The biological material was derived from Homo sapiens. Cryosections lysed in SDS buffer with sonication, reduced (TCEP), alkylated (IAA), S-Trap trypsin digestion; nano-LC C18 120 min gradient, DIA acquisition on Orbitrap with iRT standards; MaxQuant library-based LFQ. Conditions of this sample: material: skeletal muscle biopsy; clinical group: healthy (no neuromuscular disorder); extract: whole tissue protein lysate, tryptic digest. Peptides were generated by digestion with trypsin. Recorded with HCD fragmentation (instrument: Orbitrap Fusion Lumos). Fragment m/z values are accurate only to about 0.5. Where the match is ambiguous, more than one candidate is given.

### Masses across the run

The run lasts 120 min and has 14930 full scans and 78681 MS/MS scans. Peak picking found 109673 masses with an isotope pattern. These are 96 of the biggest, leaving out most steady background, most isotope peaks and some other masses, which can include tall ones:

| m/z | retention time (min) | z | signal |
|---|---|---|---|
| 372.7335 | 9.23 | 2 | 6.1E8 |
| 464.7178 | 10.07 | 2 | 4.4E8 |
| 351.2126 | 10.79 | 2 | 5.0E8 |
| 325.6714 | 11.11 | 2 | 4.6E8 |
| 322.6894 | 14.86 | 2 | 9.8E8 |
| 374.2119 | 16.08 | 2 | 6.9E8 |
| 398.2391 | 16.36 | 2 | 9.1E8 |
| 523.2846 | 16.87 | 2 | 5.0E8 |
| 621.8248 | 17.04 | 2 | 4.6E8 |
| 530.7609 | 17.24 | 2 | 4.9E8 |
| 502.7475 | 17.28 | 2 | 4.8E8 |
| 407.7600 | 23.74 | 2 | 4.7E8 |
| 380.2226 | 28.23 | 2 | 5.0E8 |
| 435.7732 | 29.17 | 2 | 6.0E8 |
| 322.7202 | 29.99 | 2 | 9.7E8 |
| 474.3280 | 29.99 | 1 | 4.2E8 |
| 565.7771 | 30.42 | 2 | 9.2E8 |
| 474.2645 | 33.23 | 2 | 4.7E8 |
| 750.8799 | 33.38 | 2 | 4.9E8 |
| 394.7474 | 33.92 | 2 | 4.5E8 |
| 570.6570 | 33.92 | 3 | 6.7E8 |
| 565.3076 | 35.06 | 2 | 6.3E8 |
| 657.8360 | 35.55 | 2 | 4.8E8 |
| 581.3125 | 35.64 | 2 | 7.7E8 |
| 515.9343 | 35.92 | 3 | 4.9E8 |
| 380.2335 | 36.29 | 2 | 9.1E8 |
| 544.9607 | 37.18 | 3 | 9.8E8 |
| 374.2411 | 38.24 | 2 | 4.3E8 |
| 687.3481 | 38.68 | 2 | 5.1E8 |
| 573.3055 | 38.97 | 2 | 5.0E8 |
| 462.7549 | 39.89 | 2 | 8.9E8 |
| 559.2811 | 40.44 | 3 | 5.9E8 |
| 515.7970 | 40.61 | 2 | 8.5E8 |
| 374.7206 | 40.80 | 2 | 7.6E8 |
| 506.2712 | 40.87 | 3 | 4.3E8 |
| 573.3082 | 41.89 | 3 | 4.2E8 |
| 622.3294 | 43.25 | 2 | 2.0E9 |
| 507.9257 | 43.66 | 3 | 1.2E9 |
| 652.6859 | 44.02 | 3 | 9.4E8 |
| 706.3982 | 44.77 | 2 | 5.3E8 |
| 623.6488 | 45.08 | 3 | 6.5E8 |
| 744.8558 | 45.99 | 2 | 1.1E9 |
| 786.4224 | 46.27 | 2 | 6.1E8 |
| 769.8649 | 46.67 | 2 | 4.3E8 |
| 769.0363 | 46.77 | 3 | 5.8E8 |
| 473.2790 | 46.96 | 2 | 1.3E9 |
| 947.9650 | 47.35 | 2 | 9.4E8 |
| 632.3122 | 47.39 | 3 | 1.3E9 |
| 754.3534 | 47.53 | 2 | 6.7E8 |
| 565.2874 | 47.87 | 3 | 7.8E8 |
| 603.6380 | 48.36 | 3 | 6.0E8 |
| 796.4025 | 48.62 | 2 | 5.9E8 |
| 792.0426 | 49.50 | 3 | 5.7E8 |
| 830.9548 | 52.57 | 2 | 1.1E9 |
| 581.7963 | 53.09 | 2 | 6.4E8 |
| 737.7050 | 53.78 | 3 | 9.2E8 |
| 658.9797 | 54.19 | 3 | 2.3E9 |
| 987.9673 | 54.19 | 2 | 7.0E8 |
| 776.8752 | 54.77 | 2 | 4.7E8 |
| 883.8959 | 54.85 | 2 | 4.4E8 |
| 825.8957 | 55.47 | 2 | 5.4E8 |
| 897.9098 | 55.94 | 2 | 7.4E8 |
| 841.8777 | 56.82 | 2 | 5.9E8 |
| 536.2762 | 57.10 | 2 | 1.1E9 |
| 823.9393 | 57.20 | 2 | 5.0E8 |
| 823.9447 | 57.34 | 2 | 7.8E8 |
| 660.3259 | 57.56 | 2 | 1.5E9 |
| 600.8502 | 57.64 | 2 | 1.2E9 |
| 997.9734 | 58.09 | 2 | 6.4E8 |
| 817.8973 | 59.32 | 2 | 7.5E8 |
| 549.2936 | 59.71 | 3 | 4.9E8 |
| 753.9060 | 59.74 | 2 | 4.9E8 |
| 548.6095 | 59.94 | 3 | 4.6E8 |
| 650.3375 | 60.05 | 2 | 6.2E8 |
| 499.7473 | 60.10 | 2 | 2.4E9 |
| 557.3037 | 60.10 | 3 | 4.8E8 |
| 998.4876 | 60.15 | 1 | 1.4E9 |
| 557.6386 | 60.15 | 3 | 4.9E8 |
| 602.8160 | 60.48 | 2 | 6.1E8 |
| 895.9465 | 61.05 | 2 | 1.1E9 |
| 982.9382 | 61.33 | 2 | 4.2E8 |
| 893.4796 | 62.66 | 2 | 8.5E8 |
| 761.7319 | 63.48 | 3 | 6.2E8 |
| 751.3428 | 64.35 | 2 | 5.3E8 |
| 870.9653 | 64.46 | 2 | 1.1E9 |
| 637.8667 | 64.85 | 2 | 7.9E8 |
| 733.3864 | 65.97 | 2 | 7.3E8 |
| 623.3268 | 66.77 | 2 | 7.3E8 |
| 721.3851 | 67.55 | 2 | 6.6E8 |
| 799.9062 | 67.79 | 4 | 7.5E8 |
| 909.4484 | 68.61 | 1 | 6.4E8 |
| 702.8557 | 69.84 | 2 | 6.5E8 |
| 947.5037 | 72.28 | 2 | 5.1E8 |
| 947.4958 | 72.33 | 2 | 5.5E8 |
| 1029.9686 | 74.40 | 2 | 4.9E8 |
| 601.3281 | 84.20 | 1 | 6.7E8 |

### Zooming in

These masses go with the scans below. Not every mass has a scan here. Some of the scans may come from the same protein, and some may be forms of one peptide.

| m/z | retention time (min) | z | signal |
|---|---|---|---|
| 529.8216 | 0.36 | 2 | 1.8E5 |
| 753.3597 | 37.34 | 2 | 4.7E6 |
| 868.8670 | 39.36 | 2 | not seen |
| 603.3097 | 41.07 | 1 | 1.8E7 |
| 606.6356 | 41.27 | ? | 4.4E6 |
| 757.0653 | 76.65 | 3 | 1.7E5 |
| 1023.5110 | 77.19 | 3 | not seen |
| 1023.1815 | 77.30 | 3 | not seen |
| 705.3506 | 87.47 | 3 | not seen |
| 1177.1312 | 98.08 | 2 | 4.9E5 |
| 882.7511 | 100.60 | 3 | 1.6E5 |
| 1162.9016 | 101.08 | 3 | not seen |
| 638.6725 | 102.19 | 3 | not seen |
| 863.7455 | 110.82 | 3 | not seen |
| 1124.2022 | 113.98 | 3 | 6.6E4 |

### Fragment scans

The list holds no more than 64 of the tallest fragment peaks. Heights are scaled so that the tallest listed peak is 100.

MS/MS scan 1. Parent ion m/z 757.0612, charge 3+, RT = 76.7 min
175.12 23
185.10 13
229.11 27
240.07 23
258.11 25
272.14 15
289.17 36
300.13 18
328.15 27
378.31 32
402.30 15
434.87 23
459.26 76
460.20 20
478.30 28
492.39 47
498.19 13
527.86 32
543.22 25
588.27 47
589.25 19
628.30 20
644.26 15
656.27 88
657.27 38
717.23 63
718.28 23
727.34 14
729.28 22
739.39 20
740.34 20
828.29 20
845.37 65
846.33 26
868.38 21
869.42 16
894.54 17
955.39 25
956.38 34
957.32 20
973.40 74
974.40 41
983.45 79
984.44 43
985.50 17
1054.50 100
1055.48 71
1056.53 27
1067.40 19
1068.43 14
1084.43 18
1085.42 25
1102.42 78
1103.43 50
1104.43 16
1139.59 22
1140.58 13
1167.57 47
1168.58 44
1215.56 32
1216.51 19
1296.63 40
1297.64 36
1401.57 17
Interpreted peaks: y1 +R at 175.12 | y2 +N at 289.17 | y3 +I at 402.30 | y4 +G at 459.26 | y5 +E at 588.27 | y6 +E at 717.23 | y7 +Q at 845.37 | y8 +Q at 973.40 | y9 +E at 1102.42 | y10 +L at 1215.56 | y11^2 +A at 644.26 | y12 +D at 1401.57 | b2 +RT at 258.11 | b5 +PMG at 543.22 | b6 +I at 656.27 | b7^2 +V at 378.31 | b8 +L at 868.38 | b8^2 at 434.87 | b9 +D at 983.45 | b9^2 at 492.39 | b10 +A at 1054.50 | b10^2 at 527.86 | b11 +L at 1167.57 | b12 +E at 1296.63 | y7-NH3 at 828.29 | y8-H2O at 955.39 | y8-NH3 at 956.38 | y9-H2O at 1084.43 | y9-NH3 at 1085.42 | b2-H2O at 240.07 | a6 at 628.30 | a7 at 727.34 | b5^2 or y2-NH3 at 272.14 | y4+i at 460.20 | y5+i at 589.25 | b6+i at 657.27 | y6+i at 718.28 | y7+i at 846.33 | y8-NH3+i at 957.32 | y8+i at 974.40 | b9+i at 984.44 | b10+i at 1055.48 | y9+i at 1103.43 | b11+i at 1168.58 | y10+i at 1216.51 | b12+i at 1297.64
Possible sequences:
#1 RTPMGIVLDALEQQEEGINR - confident
Source protein: PRA1 family protein 3 (ARL6IP5, O75915)

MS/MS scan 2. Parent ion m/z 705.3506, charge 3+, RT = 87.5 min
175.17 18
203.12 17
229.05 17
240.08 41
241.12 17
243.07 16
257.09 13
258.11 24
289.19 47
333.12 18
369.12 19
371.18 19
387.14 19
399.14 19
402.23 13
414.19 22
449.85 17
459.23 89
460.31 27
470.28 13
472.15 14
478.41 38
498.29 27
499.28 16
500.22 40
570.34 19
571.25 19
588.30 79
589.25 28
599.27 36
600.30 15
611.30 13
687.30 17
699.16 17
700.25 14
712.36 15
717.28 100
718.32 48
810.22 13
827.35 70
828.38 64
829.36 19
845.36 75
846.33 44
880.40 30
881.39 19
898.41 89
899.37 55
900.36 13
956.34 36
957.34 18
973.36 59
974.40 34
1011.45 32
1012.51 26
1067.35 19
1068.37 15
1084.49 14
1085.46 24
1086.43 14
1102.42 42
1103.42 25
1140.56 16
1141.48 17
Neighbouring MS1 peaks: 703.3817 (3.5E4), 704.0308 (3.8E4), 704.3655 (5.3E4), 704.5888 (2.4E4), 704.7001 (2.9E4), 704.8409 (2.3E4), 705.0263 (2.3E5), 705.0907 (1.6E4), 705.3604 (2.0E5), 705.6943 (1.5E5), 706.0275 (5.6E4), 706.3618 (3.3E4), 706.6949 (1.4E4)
Compared with scan 1, the neutral mass is about 155.13 Da lighter. Shared peaks include scan 1's y1, y2, y3, y4, y5 and y6. Shifted by that mass, divided by the ion's charge: that scan's b10^2 to 449.85 (b9^2 here).
Interpreted peaks: y1 +R at 175.17 | y2 +N at 289.19 | y3 +I at 402.23 | y4 +G at 459.23 | y5 +E at 588.30 | y6 +E at 717.28 | y7 +Q[Deamidated] at 846.33 | y8 +Q at 974.40 | b4 at 387.14 | b5 +I at 500.22 | b6 +V at 599.27 | b7 +L at 712.36 | b8 +D at 827.35 | b9 +A at 898.41 | b9^2 at 449.85 | b10 +L at 1011.45 | b11 +E at 1140.56 | y9-H2O at 1085.46 | b4-H2O at 369.12 | b9-H2O at 880.40 | y4+i at 460.31 | y5+i at 589.25 | b6+i at 600.30 | y6+i at 718.32 | b9-H2O+i at 881.39 | b9+i at 899.37 | y9-H2O+i at 1086.43
Possible sequences:
#1 TPMGIVLDALEQQ[Deamidated]EEGINR - likely
#2 TPMGIVLDALEQ[Deamidated]QEEGINR - unlikely
The peaks do not settle the modification site.
Source protein: PRA1 family protein 3 (ARL6IP5, O75915)

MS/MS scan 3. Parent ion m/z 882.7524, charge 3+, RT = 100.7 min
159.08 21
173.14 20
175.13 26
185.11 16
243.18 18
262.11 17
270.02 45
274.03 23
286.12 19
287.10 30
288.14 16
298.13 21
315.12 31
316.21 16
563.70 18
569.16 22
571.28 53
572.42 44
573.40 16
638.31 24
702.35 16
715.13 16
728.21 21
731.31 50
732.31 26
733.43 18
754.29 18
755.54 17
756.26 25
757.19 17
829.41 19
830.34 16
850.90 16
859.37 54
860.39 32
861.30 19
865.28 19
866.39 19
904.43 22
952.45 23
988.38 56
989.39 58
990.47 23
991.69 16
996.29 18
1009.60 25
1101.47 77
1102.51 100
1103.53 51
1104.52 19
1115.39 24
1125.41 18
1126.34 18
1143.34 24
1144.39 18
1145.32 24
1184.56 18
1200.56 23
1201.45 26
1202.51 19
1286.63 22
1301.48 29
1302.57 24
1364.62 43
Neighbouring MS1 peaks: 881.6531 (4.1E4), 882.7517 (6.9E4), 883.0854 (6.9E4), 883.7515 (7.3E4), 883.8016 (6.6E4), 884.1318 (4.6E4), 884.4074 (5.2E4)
Interpreted peaks: y1 +R at 175.13 | y2 +V at 274.03 | y5 +PSI at 571.28 | y5^2 at 286.12 | y6 +C[Carbamidomethyl] at 731.31 | y7 +Q at 859.37 | y8 +E at 988.38 | y9 +L at 1101.47 | y10 +V at 1200.56 | y11 +T at 1301.48 | b2 +QW at 315.12 | b7 at 754.29 | b10 +EME at 1143.34 | b2-NH3 at 298.13 | b8-H2O at 865.28 | b8-NH3 at 866.39 | b10-H2O at 1125.41 | a2 at 287.10 | a10 at 1115.39 | y17^2 or b9-H2O at 996.29 | imm W at 159.08 | y6+i at 732.31 | y7+i at 860.39 | b10+i at 1144.39 | y11+i at 1302.57
Possible sequences:
#1 QWPGDAVEMEMATVLEQC[Carbamidomethyl]PSIVR - confident
Source protein: Tropomodulin-4 (TMOD4, Q9NZQ9)

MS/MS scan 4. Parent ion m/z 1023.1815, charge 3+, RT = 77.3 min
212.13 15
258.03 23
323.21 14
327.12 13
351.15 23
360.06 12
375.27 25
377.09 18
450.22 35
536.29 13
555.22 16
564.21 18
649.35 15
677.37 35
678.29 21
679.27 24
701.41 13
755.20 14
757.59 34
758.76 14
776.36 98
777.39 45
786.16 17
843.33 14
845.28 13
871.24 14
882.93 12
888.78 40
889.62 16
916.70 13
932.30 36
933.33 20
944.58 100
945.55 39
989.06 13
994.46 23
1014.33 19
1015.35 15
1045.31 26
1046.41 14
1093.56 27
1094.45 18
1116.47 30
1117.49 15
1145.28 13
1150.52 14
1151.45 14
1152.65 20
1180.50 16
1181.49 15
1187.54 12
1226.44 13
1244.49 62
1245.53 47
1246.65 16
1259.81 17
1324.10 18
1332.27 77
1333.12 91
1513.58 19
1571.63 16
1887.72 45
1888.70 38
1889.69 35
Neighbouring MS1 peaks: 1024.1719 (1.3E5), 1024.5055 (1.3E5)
Interpreted peaks: y3 +IDK at 375.27 | y7 at 845.28 | y8 +S at 932.30 | y9 +I at 1045.31 | y10 +A at 1116.47 | y11 +A at 1187.54 | y12 +G at 1244.49 | y15 +PTA at 1513.58 | y15^2 at 757.59 | y16^2 +G at 786.16 | y19 +PGY at 1887.72 | y19^2 at 944.58 | y20^2 +V at 994.46 | y27^2 at 1332.27 | y27^3 at 888.78 | b3 +EAG at 258.03 | b8 at 755.20 | b12 at 1180.50 | a4 at 377.09 | y8+i at 933.33 | y9+i at 1046.41 | y10+i at 1117.49 | b12+i at 1181.49 | y12+i at 1245.53 | y19+i at 1888.70
Possible sequences:
#1 EAGFPPGVVNIVPGYGPTAGAAISSHMDIDK - confident
Source protein: Aldehyde dehydrogenase 1A1 (ALDH1A1, P00352)

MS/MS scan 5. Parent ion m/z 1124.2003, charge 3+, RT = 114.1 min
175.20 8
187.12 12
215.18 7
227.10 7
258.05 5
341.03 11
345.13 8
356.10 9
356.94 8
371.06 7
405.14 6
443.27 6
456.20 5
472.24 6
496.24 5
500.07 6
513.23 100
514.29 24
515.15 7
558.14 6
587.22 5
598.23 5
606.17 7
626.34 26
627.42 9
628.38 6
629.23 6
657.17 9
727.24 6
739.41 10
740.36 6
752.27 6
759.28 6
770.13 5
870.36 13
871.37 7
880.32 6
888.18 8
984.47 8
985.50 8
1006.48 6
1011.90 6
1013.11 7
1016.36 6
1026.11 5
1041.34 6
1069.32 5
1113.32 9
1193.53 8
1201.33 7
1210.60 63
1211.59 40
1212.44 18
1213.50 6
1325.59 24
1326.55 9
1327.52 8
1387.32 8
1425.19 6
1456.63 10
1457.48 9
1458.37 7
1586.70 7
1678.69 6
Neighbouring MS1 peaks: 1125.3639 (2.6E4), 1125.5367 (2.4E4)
Interpreted peaks: y1 +R at 175.20 | y3 +GL at 345.13 | y5 +PA at 513.23 | y6 +L at 626.34 | y7 +L at 739.41 | y8 +M at 870.36 | y9 +N at 984.47 | y11 +PE at 1210.60 | y12 +D at 1325.59 | y13 +M at 1456.63 | b2 +TL at 215.18 | b6 at 657.17 | y5-NH3 at 496.24 | y11-NH3 at 1193.53 | b7-H2O at 752.27 | a2 at 187.12 | a6 at 629.23 | y5+i at 514.29 | y6+i at 627.42 | y11+i at 1211.59 | y12+i at 1326.55 | y13+i at 1457.48
Possible sequences:
#1 TLSPEELEQLDC[Carbamidomethyl]ELQEMDPENMLLPAGLR - confident
Source protein: Tropomodulin-4 (TMOD4, Q9NZQ9)

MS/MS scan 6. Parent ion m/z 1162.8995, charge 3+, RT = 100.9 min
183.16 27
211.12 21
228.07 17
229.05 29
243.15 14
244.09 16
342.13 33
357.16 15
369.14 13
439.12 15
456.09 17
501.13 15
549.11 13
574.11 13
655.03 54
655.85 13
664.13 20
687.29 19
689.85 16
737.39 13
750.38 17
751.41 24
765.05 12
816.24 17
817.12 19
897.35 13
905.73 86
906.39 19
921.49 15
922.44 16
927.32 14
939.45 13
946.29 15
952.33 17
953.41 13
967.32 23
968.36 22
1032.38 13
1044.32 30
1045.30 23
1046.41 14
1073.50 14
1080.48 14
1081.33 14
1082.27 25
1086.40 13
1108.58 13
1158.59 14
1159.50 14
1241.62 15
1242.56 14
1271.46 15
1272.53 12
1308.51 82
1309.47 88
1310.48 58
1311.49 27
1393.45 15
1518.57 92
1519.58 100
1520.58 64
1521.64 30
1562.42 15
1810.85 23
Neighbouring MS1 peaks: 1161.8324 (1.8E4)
Interpreted peaks: y6 at 751.41 | y8 +SE at 967.32 | y9 +L at 1080.48 | y11 +PM at 1308.51 | y11^2 at 655.03 | y13 +PI at 1518.57 | y19^2 at 1108.58 | b5 at 574.11 | b6 +L at 687.29 | b7 +E at 816.24 | b9 +EV at 1044.32 | b10 +N at 1158.59 | b11 +L at 1271.46 | b13^2 +NN at 750.38 | b8-H2O at 927.32 | b9+i at 1045.30 | b11+i at 1272.53 | y13+i at 1519.58
Possible sequences:
#1 SNDKELEEVNLNNIQDIPIPMLSELC[Carbamidomethyl]EAMK - probable
Source protein: Tropomodulin-4 (TMOD4, Q9NZQ9)

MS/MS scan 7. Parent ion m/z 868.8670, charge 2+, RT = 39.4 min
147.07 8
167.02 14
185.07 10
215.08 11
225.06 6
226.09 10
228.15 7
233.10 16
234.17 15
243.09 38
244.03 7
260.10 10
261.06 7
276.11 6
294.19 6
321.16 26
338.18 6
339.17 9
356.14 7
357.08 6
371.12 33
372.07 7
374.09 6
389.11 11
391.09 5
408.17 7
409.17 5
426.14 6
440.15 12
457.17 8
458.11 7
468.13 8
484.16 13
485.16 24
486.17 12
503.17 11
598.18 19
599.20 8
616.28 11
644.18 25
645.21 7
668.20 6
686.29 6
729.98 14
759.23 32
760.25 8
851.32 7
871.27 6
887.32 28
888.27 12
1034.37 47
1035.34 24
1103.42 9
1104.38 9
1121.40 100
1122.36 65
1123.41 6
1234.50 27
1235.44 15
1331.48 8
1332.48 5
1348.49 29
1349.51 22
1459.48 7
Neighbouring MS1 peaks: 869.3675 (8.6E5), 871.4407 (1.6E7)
Interpreted peaks: y1 +K at 147.07 | y3 +SS at 321.16 | y4 +Y at 484.16 | y5 +C[Carbamidomethyl] at 644.18 | y6 +D at 759.23 | y7 +Q at 887.32 | y8 +F at 1034.37 | y9 +S at 1121.40 | y10 +L at 1234.50 | y11 +N at 1348.49 | b2 +EM at 261.06 | b3 +Q at 389.11 | b4 +N at 503.17 | b5 +L at 616.28 | y9-H2O at 1103.42 | y11-NH3 at 1331.48 | y12-NH3 at 1459.48 | y12-H2O^2 at 729.98 | b2-H2O at 243.09 | b3-H2O at 371.12 | b4-H2O at 485.16 | b5-H2O at 598.18 | b6-NH3 at 686.29 | a2 at 233.10 | y5+i at 645.21 | y6+i at 760.25 | y7+i at 888.27 | y8+i at 1035.34 | y9+i at 1122.36 | y11-NH3+i at 1332.48 | y11+i at 1349.51
Possible sequences:
#1 EMQNLSFQDC[Carbamidomethyl]YSSK - confident
Source protein: Enoyl-CoA hydratase, mitochondrial (ECHS1, P30084)

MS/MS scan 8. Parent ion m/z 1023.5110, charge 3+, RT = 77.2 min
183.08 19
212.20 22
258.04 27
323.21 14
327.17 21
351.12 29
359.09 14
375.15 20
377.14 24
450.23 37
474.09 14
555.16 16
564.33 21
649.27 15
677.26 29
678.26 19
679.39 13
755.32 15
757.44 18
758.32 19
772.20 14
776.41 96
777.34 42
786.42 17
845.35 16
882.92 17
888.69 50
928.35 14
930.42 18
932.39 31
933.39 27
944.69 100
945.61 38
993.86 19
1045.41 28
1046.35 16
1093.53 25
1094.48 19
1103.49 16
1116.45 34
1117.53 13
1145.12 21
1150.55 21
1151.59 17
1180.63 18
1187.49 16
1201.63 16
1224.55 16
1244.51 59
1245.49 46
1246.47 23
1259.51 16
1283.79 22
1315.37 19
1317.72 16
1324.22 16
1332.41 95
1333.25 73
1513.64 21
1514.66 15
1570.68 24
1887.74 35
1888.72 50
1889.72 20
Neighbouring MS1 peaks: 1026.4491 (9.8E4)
Interpreted peaks: y3 +IDK at 375.15 | y6 +HMD at 758.32 | y7 +S at 845.35 | y8 +S at 932.39 | y9 +I at 1045.41 | y10 +A at 1116.45 | y11 +A at 1187.49 | y12 +G at 1244.51 | y15 +PTA at 1513.64 | y15^2 at 757.44 | y16 +G at 1570.68 | y19 +PGY at 1887.74 | y19^2 at 944.69 | y20^2 +V at 993.86 | y26^2 at 1283.79 | y27^2 +P at 1332.41 | y27^3 at 888.69 | b3 +EAG at 258.04 | b8 at 755.32 | b12 at 1180.63 | b26^2 at 1224.55 | b2-H2O at 183.08 | b13-H2O at 1259.51 | a4 at 377.14 | b24-H2O^2 or b24-NH3^2 at 1103.49 | y9+i at 1046.35 | y10+i at 1117.53 | y12+i at 1245.49 | y15+i at 1514.66 | y19+i at 1888.72
Possible sequences:
#1 EAGFPPGVVNIVPGYGPTAGAAISSHMDIDK with an M+1 precursor - probable
Source protein: Aldehyde dehydrogenase 1A1 (ALDH1A1, P00352)

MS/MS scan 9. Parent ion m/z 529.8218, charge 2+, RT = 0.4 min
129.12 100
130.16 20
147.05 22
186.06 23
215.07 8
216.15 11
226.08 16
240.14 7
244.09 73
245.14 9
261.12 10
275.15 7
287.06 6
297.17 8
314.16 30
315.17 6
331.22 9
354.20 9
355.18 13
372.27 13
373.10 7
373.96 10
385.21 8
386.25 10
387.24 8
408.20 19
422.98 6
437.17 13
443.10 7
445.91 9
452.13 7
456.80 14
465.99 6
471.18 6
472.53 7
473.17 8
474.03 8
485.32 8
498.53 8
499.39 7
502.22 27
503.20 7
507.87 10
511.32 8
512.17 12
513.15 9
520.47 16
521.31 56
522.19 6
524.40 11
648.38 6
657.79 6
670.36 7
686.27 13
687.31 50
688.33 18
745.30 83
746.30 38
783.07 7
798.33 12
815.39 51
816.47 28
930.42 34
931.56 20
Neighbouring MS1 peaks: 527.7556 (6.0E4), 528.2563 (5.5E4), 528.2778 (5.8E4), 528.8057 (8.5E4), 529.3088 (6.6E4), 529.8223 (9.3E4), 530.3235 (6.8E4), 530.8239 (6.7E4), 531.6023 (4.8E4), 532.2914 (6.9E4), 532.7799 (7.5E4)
Interpreted peaks: y1 +K at 147.05 | y2 +P at 244.09 | y3 +Q at 372.27 | y4 +I at 485.32 | y5 +Y at 648.38 | y6 +P at 745.30 | y7^2 +K at 437.17 | y8 +G at 930.42 | b2 +KG at 186.06 | b3 +K at 314.16 | b6 +PYI at 687.31 | b7 +Q at 815.39 | b7^2 at 408.20 | y1-H2O at 129.12 | y2-H2O at 226.08 | y3-H2O at 354.20 | y3-NH3 at 355.18 | b3-NH3 at 297.17 | b6-NH3 at 670.36 | b7-NH3 at 798.33 | b6+i at 688.33 | y6+i at 746.30 | b7+i at 816.47 | y8+i at 931.56
Possible sequences:
#1 KGKPYIQPK - confident
Source protein: Tropomodulin-4 (TMOD4, Q9NZQ9)

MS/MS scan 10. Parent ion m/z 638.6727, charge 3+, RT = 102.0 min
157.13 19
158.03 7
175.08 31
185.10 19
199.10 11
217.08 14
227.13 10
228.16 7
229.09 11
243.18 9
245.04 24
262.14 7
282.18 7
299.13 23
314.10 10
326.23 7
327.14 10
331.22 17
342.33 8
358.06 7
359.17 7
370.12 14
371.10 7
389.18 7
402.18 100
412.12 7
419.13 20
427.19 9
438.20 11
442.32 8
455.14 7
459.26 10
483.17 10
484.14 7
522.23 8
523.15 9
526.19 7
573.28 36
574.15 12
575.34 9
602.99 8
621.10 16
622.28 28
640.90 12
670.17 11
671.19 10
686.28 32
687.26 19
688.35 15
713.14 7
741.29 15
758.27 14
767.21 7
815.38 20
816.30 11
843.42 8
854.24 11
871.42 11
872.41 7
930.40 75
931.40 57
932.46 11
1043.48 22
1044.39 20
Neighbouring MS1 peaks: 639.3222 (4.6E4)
Interpreted peaks: y3 +ALK at 331.22 | y4 +Q at 459.26 | y5 +N at 573.28 | y6 +L at 686.28 | y7 +E at 815.38 | y8 +D at 930.40 | y9 +I at 1043.48 | y9^2 at 522.23 | b2 +AL at 185.10 | b3 +N at 299.13 | b4 +A at 370.12 | b5 +L at 483.17 | b8 +CDG at 758.27 | b9 +L at 871.42 | y3-NH3 at 314.10 | b8-NH3 at 741.29 | b9-H2O^2 at 427.19 | y5+i at 574.15 | y6+i at 687.26 | y7+i at 816.30 | b9+i at 872.41 | y8+i at 931.40
Possible sequences:
#1 ALNALCDGLIDELNQALK - confident
Source protein: Enoyl-CoA hydratase, mitochondrial (ECHS1, P30084)

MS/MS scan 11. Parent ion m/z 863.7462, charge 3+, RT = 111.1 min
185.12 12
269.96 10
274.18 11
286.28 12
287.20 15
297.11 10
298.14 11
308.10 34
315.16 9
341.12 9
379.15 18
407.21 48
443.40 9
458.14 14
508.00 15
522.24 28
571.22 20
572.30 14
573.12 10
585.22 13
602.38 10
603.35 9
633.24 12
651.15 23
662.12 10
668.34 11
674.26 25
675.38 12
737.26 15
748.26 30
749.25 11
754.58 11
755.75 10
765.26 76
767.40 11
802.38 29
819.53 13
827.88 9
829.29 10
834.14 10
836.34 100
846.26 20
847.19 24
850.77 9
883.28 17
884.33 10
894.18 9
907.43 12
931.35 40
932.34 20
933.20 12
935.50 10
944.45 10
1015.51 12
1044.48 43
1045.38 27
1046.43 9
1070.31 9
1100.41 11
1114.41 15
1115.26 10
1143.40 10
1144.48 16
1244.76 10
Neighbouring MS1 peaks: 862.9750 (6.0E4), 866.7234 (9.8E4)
Compared with scan 3, the neutral mass is about 57.02 Da lighter. Shared peaks include that scan's b2, b10, y2, y5 and y5^2. Moved by the same mass: that scan's y6 to 674.26, y7 to 802.38, y8 to 931.35, y9 to 1044.48.
Interpreted peaks: y2 +VR at 274.18 | y5 +PSI at 571.22 | y5^2 at 286.28 | y6 +C at 674.26 | y7 +Q at 802.38 | y8 +E at 931.35 | y9 +L at 1044.48 | b2 +QW at 315.16 | b8 at 883.28 | b10 +ME at 1143.40 | b7-NH3 at 737.26 | y6+i at 675.38 | b8+i at 884.33 | y8+i at 932.34 | y9+i at 1045.38
Possible sequences:
#1 QWPGDAVEMEMATVLEQCPSIVR - confident
Source protein: Tropomodulin-4 (TMOD4, Q9NZQ9)

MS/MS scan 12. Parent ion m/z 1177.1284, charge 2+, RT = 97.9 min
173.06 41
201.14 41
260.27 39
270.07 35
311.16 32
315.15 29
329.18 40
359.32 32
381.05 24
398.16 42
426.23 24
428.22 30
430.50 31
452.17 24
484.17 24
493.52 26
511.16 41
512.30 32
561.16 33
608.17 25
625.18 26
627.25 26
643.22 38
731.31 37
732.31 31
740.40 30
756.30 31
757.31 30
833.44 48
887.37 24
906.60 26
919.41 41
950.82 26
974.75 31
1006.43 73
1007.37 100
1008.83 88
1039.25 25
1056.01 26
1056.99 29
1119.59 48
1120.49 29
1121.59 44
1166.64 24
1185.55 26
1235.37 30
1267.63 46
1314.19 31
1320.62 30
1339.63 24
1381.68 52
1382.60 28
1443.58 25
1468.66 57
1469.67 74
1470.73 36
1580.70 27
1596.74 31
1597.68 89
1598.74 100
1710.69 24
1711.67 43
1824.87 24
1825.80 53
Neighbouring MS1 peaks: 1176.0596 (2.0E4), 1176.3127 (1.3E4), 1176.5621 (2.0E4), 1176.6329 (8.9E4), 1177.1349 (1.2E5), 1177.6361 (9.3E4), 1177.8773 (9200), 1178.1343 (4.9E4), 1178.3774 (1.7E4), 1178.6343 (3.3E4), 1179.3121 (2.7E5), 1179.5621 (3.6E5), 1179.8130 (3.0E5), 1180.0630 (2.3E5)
Interpreted peaks: y2 +LK at 260.27 | y3 +V at 359.32 | y5 +MA at 561.16 | y7 +GL at 731.31 | y9 +ST at 919.41 | y10 +S at 1006.43 | y11 +I at 1119.59 | y13 +N[Deamidated]F at 1381.68 | y14 +S at 1468.66 | y15 +E at 1597.68 | y16 +I at 1710.69 | y17 +N at 1824.87 | b2 +SL at 201.14 | b3 +Q at 329.18 | b6 +SLN at 643.22 | b7 +I at 756.30 | y15-NH3 at 1580.70 | b3-H2O at 311.16 | b4-H2O at 398.16 | b5-H2O at 511.16 | b6-H2O at 625.18 | a2 at 173.06 | y11+i at 1120.49 | y13+i at 1382.60 | y15+i at 1598.74
Possible sequences:
#1 SLQSLNIESN[Deamidated]FISSTGLMAVLK - possible
Source protein: Tropomodulin-4 (TMOD4, Q9NZQ9), if the peptide is right

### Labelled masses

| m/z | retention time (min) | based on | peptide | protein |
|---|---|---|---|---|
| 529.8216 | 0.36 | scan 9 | KGKPYIQPK | TMOD4 |
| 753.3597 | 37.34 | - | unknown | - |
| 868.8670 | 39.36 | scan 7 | EMQNLSFQDC[Carbamidomethyl]YSSK | ECHS1 |
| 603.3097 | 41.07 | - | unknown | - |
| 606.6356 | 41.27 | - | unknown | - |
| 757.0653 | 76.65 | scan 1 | RTPMGIVLDALEQQEEGINR | ARL6IP5 |
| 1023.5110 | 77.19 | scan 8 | EAGFPPGVVNIVPGYGPTAGAAISSHMDIDK with an M+1 precursor | ALDH1A1 |
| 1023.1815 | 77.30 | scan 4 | EAGFPPGVVNIVPGYGPTAGAAISSHMDIDK | ALDH1A1 |
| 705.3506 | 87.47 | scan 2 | TPMGIVLDALEQQ[Deamidated]EEGINR (site uncertain) | ARL6IP5 |
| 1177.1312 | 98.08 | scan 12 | SLQSLNIESN[Deamidated]FISSTGLMAVLK (uncertain) | TMOD4, if the peptide is right |
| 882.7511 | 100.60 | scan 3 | QWPGDAVEMEMATVLEQC[Carbamidomethyl]PSIVR | TMOD4 |
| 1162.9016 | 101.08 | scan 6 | SNDKELEEVNLNNIQDIPIPMLSELC[Carbamidomethyl]EAMK | TMOD4 |
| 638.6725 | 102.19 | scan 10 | ALNALCDGLIDELNQALK | ECHS1 |
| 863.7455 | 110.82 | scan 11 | QWPGDAVEMEMATVLEQCPSIVR | TMOD4 |
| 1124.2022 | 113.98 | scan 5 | TLSPEELEQLDC[Carbamidomethyl]ELQEMDPENMLLPAGLR | TMOD4 |

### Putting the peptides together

- Scans 1 and 2: 2 peptides of PRA1 family protein 3 (ARL6IP5, O75915). These scans cover residues 159-178 of its 188 residues.
- Scans 3, 5, 6, 9 and 11: 4 peptides of Tropomodulin-4 (TMOD4, Q9NZQ9). These scans cover residues 22-50, 93-101, 192-221 and 292-314 of its 345 residues. Scan 12 may belong here too.
- Scans 7 and 10: 2 peptides of Enoyl-CoA hydratase, mitochondrial (ECHS1, P30084). These scans cover residues 57-74 and 102-115 of its 290 residues.